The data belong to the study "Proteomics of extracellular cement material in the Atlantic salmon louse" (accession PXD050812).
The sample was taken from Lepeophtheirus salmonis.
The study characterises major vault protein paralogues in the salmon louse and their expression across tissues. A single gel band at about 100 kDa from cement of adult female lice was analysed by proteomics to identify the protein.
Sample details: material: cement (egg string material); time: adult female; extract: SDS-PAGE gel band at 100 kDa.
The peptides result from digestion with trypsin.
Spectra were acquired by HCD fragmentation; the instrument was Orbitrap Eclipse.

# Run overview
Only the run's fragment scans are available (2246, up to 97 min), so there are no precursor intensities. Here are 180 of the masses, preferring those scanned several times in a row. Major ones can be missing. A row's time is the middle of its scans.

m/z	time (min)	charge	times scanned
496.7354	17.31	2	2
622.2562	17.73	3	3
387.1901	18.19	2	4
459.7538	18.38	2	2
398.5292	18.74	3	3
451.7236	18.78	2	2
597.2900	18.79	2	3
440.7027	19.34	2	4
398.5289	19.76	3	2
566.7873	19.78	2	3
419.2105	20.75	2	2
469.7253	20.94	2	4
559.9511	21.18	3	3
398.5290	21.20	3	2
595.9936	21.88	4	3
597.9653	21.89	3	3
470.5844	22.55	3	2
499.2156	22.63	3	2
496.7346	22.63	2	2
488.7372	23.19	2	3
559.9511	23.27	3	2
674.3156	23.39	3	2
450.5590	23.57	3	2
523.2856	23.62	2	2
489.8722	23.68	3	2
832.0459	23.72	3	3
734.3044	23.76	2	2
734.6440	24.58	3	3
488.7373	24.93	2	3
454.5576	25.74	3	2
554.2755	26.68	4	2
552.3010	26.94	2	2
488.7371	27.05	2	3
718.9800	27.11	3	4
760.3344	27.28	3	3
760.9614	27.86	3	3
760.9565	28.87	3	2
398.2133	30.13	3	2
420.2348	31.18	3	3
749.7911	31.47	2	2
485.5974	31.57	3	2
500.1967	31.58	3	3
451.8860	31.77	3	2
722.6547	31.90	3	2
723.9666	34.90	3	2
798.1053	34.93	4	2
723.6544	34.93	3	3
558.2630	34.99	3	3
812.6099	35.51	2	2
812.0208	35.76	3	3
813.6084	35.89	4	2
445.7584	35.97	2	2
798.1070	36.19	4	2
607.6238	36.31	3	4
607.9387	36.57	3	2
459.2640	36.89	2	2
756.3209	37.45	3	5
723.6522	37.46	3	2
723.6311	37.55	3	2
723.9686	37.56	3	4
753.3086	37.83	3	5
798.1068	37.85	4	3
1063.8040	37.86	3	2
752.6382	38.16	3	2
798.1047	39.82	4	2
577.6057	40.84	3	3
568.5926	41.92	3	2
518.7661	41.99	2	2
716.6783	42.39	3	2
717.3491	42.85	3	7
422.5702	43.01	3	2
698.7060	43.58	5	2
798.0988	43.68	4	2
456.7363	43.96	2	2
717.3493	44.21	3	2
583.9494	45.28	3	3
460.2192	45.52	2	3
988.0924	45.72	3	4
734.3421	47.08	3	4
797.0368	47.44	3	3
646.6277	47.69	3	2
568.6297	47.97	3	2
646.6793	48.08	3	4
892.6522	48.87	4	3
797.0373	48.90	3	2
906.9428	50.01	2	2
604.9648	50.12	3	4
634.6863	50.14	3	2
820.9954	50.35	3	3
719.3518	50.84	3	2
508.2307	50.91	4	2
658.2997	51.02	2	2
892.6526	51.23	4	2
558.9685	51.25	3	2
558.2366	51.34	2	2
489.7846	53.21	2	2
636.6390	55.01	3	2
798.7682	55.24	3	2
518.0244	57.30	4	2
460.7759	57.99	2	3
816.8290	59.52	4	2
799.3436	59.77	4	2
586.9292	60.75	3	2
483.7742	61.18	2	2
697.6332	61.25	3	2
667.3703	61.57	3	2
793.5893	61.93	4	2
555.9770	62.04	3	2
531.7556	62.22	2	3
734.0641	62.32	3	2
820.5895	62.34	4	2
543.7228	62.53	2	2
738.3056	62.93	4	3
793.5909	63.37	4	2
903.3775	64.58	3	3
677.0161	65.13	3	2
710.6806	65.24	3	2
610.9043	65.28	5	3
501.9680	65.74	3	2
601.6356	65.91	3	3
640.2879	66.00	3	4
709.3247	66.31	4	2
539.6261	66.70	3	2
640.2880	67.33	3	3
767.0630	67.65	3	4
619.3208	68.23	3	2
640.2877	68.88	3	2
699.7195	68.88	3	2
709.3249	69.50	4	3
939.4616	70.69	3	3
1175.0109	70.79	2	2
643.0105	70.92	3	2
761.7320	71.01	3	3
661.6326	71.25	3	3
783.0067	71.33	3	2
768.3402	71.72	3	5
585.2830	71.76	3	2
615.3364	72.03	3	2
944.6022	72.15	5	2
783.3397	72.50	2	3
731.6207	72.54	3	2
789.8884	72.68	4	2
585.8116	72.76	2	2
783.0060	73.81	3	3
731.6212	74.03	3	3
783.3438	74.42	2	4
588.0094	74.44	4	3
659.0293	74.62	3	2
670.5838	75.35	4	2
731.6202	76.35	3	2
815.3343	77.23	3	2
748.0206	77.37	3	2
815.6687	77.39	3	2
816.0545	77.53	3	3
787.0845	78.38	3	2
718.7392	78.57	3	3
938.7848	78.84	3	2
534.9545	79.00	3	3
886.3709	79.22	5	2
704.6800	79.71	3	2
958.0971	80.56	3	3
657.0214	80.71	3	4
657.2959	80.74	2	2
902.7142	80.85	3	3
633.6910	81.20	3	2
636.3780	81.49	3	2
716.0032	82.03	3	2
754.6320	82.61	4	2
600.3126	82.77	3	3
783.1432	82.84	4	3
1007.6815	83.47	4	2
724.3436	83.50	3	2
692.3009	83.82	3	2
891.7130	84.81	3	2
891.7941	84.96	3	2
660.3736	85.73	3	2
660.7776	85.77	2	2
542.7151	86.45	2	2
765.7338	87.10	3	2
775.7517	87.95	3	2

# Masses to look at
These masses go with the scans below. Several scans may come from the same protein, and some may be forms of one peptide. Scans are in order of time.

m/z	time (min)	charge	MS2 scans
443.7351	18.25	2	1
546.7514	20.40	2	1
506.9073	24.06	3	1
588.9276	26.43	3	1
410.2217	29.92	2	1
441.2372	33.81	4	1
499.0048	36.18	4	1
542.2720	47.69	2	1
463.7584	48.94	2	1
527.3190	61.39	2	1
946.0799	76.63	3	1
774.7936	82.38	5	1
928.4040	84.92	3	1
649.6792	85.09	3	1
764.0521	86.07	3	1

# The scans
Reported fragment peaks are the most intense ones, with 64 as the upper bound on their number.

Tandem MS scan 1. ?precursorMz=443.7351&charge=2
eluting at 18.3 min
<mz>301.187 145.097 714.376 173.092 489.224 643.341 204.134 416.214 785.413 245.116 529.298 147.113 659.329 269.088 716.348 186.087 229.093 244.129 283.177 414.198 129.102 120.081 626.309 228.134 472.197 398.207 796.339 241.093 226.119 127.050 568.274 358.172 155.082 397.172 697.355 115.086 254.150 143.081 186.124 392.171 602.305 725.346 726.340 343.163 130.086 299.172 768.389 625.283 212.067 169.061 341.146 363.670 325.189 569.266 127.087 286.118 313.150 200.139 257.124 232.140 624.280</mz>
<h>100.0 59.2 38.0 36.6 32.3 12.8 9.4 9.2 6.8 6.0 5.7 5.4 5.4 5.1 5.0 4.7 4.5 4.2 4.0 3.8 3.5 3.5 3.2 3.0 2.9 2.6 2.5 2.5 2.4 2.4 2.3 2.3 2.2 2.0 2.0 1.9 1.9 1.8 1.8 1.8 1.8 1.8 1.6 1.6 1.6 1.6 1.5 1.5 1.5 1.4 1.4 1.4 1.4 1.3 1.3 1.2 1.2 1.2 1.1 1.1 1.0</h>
Candidate peptides:
- TAANLDPGK	0.99
Fragment annotation: 147.113 -> y1, 204.134 -> y2, 301.187 -> y3, 416.214 -> y4, 529.298 -> y5, 643.341 -> y6, 714.376 -> y7, 785.413 -> y8, 173.092 -> b2, 244.129 -> b3, 358.172 -> b4, 129.102 -> y1-H2O, 130.086 -> y1-NH3, 186.124 -> y2-H2O, 283.177 -> y3-H2O, 398.207 -> y4-H2O, 626.309 -> y6-NH3, 697.355 -> y7-NH3, 768.389 -> y8-NH3, 155.082 -> b2-H2O, 226.119 -> b3-H2O, 341.146 -> b4-NH3, 568.274 -> b6-H2O, 145.097 -> a2, 115.086 -> internal-AA-CO, 143.081 -> internal-AA, 186.087 -> internal-AN, 200.139 -> internal-NL-CO, 228.134 -> internal-NL, 257.124 -> internal-AAN, 299.172 -> internal-ANL, 343.163 -> internal-NLD, 414.198 -> internal-ANLD

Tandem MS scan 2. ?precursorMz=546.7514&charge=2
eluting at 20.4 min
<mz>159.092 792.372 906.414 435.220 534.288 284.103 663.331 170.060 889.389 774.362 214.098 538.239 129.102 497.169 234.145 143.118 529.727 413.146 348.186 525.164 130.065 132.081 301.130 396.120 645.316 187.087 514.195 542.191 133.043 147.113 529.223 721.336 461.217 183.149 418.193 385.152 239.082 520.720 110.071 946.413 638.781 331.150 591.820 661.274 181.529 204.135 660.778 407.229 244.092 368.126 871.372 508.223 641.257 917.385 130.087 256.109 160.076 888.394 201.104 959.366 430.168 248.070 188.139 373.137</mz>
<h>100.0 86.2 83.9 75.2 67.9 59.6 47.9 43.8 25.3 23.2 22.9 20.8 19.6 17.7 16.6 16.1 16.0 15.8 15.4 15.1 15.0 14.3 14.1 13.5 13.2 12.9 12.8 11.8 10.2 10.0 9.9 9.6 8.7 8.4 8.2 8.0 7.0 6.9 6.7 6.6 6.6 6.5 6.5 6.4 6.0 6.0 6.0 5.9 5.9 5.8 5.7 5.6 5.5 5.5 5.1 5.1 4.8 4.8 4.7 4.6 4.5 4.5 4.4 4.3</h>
Candidate peptides:
- WNEEVSNSK	0.99
Fragment annotation: 147.113 -> y1, 234.145 -> y2, 348.186 -> y3, 435.220 -> y4, 534.288 -> y5, 663.331 -> y6, 792.372 -> y7, 906.414 -> y8, 301.130 -> b2, 430.168 -> b3, 129.102 -> y1-H2O, 130.087 -> y1-NH3, 418.193 -> y4-NH3, 645.316 -> y6-H2O, 774.362 -> y7-H2O, 889.389 -> y8-NH3, 284.103 -> b2-NH3, 413.146 -> b3-NH3, 542.191 -> b4-NH3, 641.257 -> b5-NH3, 538.239 -> p-NH3 2+, 244.092 -> internal-NE, 373.137 -> internal-NEE, 159.092 -> Imm-W

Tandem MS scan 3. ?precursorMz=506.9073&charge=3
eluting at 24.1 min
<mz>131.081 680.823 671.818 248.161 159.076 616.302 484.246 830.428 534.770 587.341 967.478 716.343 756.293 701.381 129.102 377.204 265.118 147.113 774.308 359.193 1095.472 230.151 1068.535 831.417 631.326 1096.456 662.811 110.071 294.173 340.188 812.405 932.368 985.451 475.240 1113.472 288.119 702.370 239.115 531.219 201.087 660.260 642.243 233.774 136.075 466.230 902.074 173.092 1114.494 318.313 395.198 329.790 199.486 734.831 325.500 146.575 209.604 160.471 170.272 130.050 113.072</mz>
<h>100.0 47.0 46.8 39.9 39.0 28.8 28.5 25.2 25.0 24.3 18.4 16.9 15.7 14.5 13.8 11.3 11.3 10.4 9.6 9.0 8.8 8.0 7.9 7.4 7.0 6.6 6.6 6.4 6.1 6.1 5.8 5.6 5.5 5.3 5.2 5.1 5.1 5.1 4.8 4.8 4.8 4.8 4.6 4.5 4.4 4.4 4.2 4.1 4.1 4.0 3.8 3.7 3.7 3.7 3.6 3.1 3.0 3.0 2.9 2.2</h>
Candidate peptides:
- SAEYTHENPLETK	0.99
Fragment annotation: 147.113 -> y1, 248.161 -> y2, 377.204 -> y3, 587.341 -> y5, 294.173 -> y5 2+, 701.381 -> y6, 830.428 -> y7, 967.478 -> y8, 484.246 -> y8 2+, 1068.535 -> y9, 534.770 -> y9 2+, 616.302 -> y10 2+, 680.823 -> y11 2+, 716.343 -> y12 2+, 159.076 -> b2, 288.119 -> b3, 932.368 -> b8, 129.102 -> y1-H2O, 230.151 -> y2-H2O, 359.193 -> y3-H2O, 475.240 -> y8-H2O 2+, 671.818 -> y11-H2O 2+, 131.081 -> a2, 173.092 -> internal-AE-CO, 201.087 -> internal-AE, 239.115 -> internal-TH, 265.118 -> internal-YT, 340.188 -> internal-PLE, 531.219 -> internal-EYTH, 110.071 -> Imm-H, 136.075 -> Imm-Y

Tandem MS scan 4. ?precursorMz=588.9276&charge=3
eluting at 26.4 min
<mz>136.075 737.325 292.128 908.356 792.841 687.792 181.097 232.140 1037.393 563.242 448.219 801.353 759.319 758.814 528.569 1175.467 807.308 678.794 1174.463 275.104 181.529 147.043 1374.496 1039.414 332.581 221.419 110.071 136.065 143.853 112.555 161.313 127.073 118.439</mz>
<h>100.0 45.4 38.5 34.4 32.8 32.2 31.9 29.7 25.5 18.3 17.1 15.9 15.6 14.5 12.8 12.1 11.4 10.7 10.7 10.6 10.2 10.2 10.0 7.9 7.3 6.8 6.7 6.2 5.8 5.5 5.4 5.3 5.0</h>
Candidate peptides:
- YQVSIHETEDDTDGR	0.99
Fragment annotation: 232.140 -> y2, 448.219 -> y4, 563.242 -> y5, 807.308 -> y7, 908.356 -> y8, 1037.393 -> y9, 1174.463 -> y10, 687.792 -> y12 2+, 737.325 -> y13 2+, 801.353 -> y14 2+, 292.128 -> b2, 678.794 -> y12-H2O 2+, 792.841 -> y14-NH3 2+, 275.104 -> b2-NH3, 758.814 -> b13-NH3 2+, 110.071 -> Imm-H, 136.075 -> Imm-Y, 759.319 -> b13-NH3 2+ 13C, 1175.467 -> y10 13C

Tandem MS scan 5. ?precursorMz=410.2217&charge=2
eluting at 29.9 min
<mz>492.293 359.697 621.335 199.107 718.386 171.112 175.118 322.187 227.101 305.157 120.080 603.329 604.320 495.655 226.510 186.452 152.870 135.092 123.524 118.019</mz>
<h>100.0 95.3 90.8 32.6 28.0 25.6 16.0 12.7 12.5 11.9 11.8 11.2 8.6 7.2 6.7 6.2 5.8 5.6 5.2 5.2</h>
Candidate peptides:
- TPEGIFR	0.99
Fragment annotation: 175.118 -> y1, 322.187 -> y2, 492.293 -> y4, 621.335 -> y5, 718.386 -> y6, 359.697 -> y6 2+, 199.107 -> b2, 305.157 -> y2-NH3, 603.329 -> y5-H2O, 171.112 -> a2, 227.101 -> internal-PE, 120.080 -> Imm-F

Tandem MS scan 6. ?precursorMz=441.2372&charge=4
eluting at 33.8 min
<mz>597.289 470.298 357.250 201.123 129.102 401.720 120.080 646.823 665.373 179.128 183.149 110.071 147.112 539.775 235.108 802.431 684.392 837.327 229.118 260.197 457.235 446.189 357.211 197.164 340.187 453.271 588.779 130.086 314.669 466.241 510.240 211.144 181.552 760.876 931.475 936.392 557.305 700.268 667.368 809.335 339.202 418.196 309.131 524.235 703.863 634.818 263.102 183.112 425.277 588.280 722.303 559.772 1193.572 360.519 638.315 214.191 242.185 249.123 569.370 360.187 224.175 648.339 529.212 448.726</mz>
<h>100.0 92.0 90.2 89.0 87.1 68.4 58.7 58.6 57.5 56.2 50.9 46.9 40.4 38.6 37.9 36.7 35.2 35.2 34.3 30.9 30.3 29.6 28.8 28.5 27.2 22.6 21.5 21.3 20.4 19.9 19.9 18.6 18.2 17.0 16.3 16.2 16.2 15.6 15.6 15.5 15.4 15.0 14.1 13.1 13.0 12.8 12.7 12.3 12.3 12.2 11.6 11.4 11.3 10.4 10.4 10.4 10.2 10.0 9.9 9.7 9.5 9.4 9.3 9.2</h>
Candidate peptides:
- KLDIVDFEHGNHPIK	0.99
Fragment annotation: 147.112 -> y1, 260.197 -> y2, 357.250 -> y3, 179.128 -> y3 2+, 665.373 -> y6, 802.431 -> y7, 401.720 -> y7 2+, 931.475 -> y8, 466.241 -> y8 2+, 539.775 -> y9 2+, 360.187 -> y9 3+, 1193.572 -> y10, 597.289 -> y10 2+, 646.823 -> y11 2+, 760.876 -> y13 2+, 242.185 -> b2, 357.211 -> b3, 470.298 -> b4, 569.370 -> b5, 684.392 -> b6, 634.818 -> b11 2+, 129.102 -> y1-H2O, 130.086 -> y1-NH3, 457.235 -> y8-H2O 2+, 588.280 -> y10-H2O 2+, 588.779 -> y10-NH3 2+, 638.315 -> y11-NH3 2+, 224.175 -> b2-H2O, 339.202 -> b3-H2O, 340.187 -> b3-NH3, 453.271 -> b4-NH3, 667.368 -> b6-NH3, 214.191 -> a2, 183.149 -> internal-PI-CO, 201.123 -> internal-LD-CO, 211.144 -> internal-PI, 229.118 -> internal-LD, 235.108 -> internal-DF-CO, 263.102 -> internal-DF, 309.131 -> internal-HGN, 446.189 -> internal-HGNH, 110.071 -> Imm-H, 120.080 -> Imm-F, 360.519 -> y9 3+ 13C

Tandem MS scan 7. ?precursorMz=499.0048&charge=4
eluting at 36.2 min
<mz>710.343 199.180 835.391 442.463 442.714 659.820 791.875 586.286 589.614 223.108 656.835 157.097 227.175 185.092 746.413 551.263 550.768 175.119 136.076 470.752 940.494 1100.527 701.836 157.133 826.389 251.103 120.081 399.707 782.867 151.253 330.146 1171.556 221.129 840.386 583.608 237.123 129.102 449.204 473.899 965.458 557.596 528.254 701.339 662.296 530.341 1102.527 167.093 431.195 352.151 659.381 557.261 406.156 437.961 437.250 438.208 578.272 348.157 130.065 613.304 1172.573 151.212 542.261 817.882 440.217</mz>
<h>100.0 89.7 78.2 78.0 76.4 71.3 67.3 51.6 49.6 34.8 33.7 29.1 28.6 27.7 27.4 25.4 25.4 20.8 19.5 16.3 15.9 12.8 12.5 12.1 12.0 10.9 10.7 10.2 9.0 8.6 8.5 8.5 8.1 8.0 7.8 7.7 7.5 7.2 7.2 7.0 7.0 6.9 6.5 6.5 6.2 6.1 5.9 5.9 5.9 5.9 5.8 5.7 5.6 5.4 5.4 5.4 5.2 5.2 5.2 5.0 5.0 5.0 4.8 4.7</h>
Candidate peptides: no confident match

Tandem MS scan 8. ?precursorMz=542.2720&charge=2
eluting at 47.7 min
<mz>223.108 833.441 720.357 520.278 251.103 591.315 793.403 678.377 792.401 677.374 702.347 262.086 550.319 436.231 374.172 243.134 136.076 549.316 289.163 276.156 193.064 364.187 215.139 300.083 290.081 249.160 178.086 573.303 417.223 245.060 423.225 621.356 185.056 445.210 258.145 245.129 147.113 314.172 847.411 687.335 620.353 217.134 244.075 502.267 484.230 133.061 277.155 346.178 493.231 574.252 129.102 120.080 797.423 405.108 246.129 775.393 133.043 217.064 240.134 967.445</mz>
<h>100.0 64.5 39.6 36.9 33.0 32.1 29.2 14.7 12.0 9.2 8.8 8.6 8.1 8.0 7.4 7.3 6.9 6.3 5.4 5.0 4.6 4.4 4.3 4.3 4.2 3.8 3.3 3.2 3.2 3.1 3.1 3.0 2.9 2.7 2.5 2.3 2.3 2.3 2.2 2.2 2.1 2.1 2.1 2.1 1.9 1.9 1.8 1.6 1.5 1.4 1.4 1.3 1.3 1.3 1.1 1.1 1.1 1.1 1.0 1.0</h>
Candidate peptides:
- SYLEAPFEK	0.99
Fragment annotation: 147.113 -> y1, 276.156 -> y2, 423.225 -> y3, 520.278 -> y4, 591.315 -> y5, 720.357 -> y6, 833.441 -> y7, 417.223 -> y7 2+, 251.103 -> b2, 364.187 -> b3, 493.231 -> b4, 129.102 -> y1-H2O, 258.145 -> y2-H2O, 502.267 -> y4-H2O, 573.303 -> y5-H2O, 702.347 -> y6-H2O, 346.178 -> b3-H2O, 223.108 -> a2, 215.139 -> internal-LE-CO, 217.134 -> internal-PF-CO, 243.134 -> internal-LE, 245.129 -> internal-PF, 249.160 -> internal-YL-CO, 277.155 -> internal-YL, 314.172 -> internal-LEA, 374.172 -> internal-PFE, 445.210 -> internal-EAPF, 120.080 -> Imm-F, 136.076 -> Imm-Y

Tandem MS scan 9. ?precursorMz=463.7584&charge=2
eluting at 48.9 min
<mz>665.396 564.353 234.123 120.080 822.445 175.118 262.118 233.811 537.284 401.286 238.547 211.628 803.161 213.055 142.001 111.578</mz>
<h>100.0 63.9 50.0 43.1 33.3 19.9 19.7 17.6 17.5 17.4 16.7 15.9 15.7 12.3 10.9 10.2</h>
Candidate peptides:
- NFTYILR	0.98
Fragment annotation: 175.118 -> y1, 401.286 -> y3, 564.353 -> y4, 665.396 -> y5, 262.118 -> b2, 234.123 -> a2, 120.080 -> Imm-F

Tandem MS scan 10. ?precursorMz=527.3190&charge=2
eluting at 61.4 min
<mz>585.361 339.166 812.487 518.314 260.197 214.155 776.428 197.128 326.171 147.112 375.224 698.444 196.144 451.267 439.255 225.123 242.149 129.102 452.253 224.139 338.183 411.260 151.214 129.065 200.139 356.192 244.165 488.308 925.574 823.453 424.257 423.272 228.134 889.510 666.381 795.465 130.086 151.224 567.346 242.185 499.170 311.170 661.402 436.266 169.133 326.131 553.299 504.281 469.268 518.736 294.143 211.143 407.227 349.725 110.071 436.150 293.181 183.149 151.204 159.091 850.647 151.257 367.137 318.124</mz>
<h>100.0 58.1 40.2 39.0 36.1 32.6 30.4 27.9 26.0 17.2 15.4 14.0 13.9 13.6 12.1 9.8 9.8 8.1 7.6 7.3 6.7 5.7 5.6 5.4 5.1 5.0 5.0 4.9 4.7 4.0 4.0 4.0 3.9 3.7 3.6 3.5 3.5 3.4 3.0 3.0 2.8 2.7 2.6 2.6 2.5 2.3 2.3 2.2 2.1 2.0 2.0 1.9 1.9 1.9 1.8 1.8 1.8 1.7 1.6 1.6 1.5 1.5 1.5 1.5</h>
Candidate peptides:
- QINLPIDIK	0.99
Fragment annotation: 147.112 -> y1, 260.197 -> y2, 375.224 -> y3, 488.308 -> y4, 585.361 -> y5, 293.181 -> y5 2+, 698.444 -> y6, 349.725 -> y6 2+, 812.487 -> y7, 925.574 -> y8, 242.149 -> b2, 356.192 -> b3, 129.102 -> y1-H2O, 130.086 -> y1-NH3, 242.185 -> y2-H2O, 567.346 -> y5-H2O, 795.465 -> y7-NH3, 224.139 -> b2-H2O, 225.123 -> b2-NH3, 338.183 -> b3-H2O, 339.166 -> b3-NH3, 451.267 -> b4-H2O, 452.253 -> b4-NH3, 661.402 -> b6-H2O, 776.428 -> b7-H2O, 889.510 -> b8-H2O, 214.155 -> a2, 518.314 -> p-H2O 2+, 183.149 -> internal-LP-CO, 200.139 -> internal-IN-CO, 211.143 -> internal-LP, 228.134 -> internal-IN, 326.171 -> internal-PID, 439.255 -> internal-LPID

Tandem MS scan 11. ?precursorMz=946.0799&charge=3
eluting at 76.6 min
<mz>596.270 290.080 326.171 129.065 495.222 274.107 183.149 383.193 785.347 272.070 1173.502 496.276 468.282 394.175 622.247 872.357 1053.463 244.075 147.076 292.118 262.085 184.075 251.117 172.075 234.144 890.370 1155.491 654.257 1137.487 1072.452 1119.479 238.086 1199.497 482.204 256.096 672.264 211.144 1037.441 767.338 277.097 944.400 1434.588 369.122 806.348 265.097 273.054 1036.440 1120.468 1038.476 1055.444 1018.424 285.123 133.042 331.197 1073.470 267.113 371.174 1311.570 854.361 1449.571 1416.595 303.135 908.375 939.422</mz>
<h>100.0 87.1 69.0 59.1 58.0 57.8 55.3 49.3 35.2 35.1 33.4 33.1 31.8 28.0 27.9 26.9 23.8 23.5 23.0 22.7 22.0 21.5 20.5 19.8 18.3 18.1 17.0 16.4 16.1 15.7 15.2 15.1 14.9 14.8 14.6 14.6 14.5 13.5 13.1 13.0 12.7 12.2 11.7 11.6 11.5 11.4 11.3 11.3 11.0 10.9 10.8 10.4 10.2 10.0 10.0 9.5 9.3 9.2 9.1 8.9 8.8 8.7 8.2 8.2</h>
Candidate peptides: unidentified

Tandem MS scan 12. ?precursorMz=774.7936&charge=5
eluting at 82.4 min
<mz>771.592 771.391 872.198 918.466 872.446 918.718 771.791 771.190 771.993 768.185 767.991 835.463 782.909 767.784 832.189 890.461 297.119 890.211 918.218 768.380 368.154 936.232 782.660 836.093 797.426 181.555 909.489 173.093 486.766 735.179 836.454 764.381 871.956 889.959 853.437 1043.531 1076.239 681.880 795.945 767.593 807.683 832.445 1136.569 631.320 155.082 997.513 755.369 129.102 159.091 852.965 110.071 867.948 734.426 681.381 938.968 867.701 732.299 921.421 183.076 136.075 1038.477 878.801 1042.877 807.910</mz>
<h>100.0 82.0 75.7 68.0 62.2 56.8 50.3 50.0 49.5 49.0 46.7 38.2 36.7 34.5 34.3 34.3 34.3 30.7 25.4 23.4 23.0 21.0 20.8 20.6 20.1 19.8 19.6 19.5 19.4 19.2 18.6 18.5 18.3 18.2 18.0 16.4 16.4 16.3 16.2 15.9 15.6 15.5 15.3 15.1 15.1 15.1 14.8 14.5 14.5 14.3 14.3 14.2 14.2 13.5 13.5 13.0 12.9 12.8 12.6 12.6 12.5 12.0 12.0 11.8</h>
Candidate peptides:
- EANAC[+57.0215]VVHGGELKDVSEKELDDILIYHTEIVFAR	0.60
Fragment annotation: 734.426 -> y6, 835.463 -> y7, 486.766 -> y8 2+, 681.381 -> y11 2+, 852.965 -> y14 2+, 909.489 -> y15 2+, 797.426 -> y20 3+, 1042.877 -> y27 3+, 183.076 -> b2-H2O, 297.119 -> b3-H2O, 368.154 -> b4-H2O, 173.093 -> a2, 771.190 -> p-H2O 5+, 771.391 -> p-NH3 5+, 110.071 -> Imm-H, 136.075 -> Imm-Y, 681.880 -> y11 2+ 13C, 771.592 -> p-NH3 5+ 13C, 771.791 -> p-NH3 5+ 13C2, 771.993 -> p-NH3 5+ 13C3

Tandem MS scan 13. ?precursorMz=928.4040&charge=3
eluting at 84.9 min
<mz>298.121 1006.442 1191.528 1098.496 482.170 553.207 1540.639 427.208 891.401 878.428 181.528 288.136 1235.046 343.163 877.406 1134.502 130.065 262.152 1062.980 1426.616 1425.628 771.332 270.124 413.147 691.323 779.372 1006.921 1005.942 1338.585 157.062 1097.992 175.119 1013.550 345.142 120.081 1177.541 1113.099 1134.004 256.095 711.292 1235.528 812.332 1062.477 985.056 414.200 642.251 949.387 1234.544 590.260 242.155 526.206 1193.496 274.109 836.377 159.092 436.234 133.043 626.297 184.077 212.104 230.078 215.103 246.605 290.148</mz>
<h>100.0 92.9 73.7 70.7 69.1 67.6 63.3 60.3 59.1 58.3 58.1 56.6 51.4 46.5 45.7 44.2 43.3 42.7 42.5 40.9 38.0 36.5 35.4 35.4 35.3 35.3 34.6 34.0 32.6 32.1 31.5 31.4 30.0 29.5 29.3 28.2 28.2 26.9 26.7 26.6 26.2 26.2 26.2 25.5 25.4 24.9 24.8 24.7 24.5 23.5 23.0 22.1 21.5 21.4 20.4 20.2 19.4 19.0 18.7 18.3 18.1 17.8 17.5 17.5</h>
Candidate peptides:
- EWDSAAINDLQDSFGQEWTYHDR	0.99
Fragment annotation: 175.119 -> y1, 290.148 -> y2, 427.208 -> y3, 590.260 -> y4, 691.323 -> y5, 877.406 -> y6, 1006.442 -> y7, 1134.502 -> y8, 1191.528 -> y9, 1338.585 -> y10, 1425.628 -> y11, 1540.639 -> y12, 891.401 -> y14 2+, 1005.942 -> y16 2+, 1062.477 -> y17 2+, 1097.992 -> y18 2+, 1234.544 -> y21 2+, 298.121 -> b2-H2O, 413.147 -> b3-H2O, 642.251 -> b6-H2O, 1098.496 -> b10-NH3, 288.136 -> a2, 230.078 -> internal-ND, 343.163 -> internal-IND, 345.142 -> internal-DSAA, 414.200 -> internal-AIND, 120.081 -> Imm-F, 159.092 -> Imm-W, 1062.980 -> y17 2+ 13C, 1235.046 -> y21 2+ 13C

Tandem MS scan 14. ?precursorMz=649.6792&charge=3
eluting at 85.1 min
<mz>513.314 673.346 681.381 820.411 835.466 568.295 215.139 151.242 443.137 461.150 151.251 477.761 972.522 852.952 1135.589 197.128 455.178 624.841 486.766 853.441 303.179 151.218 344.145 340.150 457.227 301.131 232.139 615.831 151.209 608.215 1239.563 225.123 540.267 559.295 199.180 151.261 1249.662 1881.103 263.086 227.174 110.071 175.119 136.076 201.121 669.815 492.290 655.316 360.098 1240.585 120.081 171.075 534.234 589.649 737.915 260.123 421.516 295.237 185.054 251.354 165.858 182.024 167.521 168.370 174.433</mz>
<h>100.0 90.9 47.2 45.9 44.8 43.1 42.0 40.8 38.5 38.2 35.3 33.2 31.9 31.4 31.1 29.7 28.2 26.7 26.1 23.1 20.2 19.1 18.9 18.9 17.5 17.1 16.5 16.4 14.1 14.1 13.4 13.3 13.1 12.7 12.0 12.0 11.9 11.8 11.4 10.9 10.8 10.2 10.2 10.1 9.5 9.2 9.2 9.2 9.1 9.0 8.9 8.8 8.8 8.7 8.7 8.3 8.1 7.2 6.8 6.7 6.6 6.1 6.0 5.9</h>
Candidate peptides:
- ELDDILIYHTEIVFAR	0.99
Fragment annotation: 175.119 -> y1, 492.290 -> y4, 835.466 -> y7, 972.522 -> y8, 486.766 -> y8 2+, 1135.589 -> y9, 568.295 -> y9 2+, 624.841 -> y10 2+, 681.381 -> y11 2+, 737.915 -> y12 2+, 852.952 -> y14 2+, 477.761 -> y8-H2O 2+, 559.295 -> y9-H2O 2+, 615.831 -> y10-H2O 2+, 225.123 -> b2-H2O, 340.150 -> b3-H2O, 455.178 -> b4-H2O, 215.139 -> a2, 344.145 -> internal-LDD, 457.227 -> internal-LDDI, 110.071 -> Imm-H, 120.081 -> Imm-F, 136.076 -> Imm-Y

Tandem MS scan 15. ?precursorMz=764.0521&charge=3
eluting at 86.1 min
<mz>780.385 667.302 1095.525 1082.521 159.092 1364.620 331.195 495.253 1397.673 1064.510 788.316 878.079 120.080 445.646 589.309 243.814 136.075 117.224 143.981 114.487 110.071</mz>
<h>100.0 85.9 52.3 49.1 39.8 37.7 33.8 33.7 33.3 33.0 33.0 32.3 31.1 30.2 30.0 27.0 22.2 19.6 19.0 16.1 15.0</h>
Candidate peptides:
- EIEKPADEGLISDIIGDFNSK	0.90
Fragment annotation: 495.253 -> y4, 667.302 -> y6, 780.385 -> y7, 1095.525 -> y10, 1082.521 -> b10, 1397.673 -> b13, 1064.510 -> b10-H2O, 589.309 -> b11-H2O 2+, 120.080 -> Imm-F

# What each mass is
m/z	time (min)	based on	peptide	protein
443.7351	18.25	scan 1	TAANLDPGK	Uncharacterized protein (A0A0K2V5H6)
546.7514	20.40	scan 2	WNEEVSNSK	Uncharacterized protein (A0A0K2V5H6)
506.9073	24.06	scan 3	SAEYTHENPLETK	Sodium/potassium-transporting ATPase subunit alpha (A0A0K2SYL8)
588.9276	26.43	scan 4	YQVSIHETEDDTDGR	Sodium/potassium-transporting ATPase subunit alpha (A0A0K2SYL8)
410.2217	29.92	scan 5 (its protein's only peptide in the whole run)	TPEGIFR	Alpha-mannosidase (A0A0K2UF80) (rests on one peptide)
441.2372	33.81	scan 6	KLDIVDFEHGNHPIK	Uncharacterized protein (A0A0K2V5H6)
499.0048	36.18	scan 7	unknown	-
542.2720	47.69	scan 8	SYLEAPFEK	Uncharacterized protein (A0A0K2V5H6)
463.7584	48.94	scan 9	NFTYILR	Uncharacterized protein (A0A0K2V5H6)
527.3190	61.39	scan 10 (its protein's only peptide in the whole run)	QINLPIDIK	Aminopeptidase (A0A0K2UYY6) (rests on one peptide)
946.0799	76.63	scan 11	unknown	-
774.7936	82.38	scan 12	EANAC[+57.0215]VVHGGELKDVSEKELDDILIYHTEIVFAR (uncertain)	Sodium/potassium-transporting ATPase subunit alpha (A0A0K2SYL8), if the peptide is right
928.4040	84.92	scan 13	EWDSAAINDLQDSFGQEWTYHDR	Sodium/potassium-transporting ATPase subunit alpha (A0A0K2SYL8)
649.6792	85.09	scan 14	ELDDILIYHTEIVFAR	Sodium/potassium-transporting ATPase subunit alpha (A0A0K2SYL8)
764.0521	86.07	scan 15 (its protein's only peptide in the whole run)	EIEKPADEGLISDIIGDFNSK	RABGAP1 (A0A0K2T124) (rests on one peptide)

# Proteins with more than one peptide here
- Scans 1, 2, 6, 8 and 9: 5 peptides of Uncharacterized protein (A0A0K2V5H6). These scans cover residues 34-42, 132-140, 152-166, 364-370 and 419-427 of its 452 residues.
- Scans 3, 4, 13 and 14: 4 peptides of Sodium/potassium-transporting ATPase subunit alpha (A0A0K2SYL8). These scans cover residues 208-220, 468-482, 657-672 and 869-891 of its 1004 residues. Scan 12 may belong here too.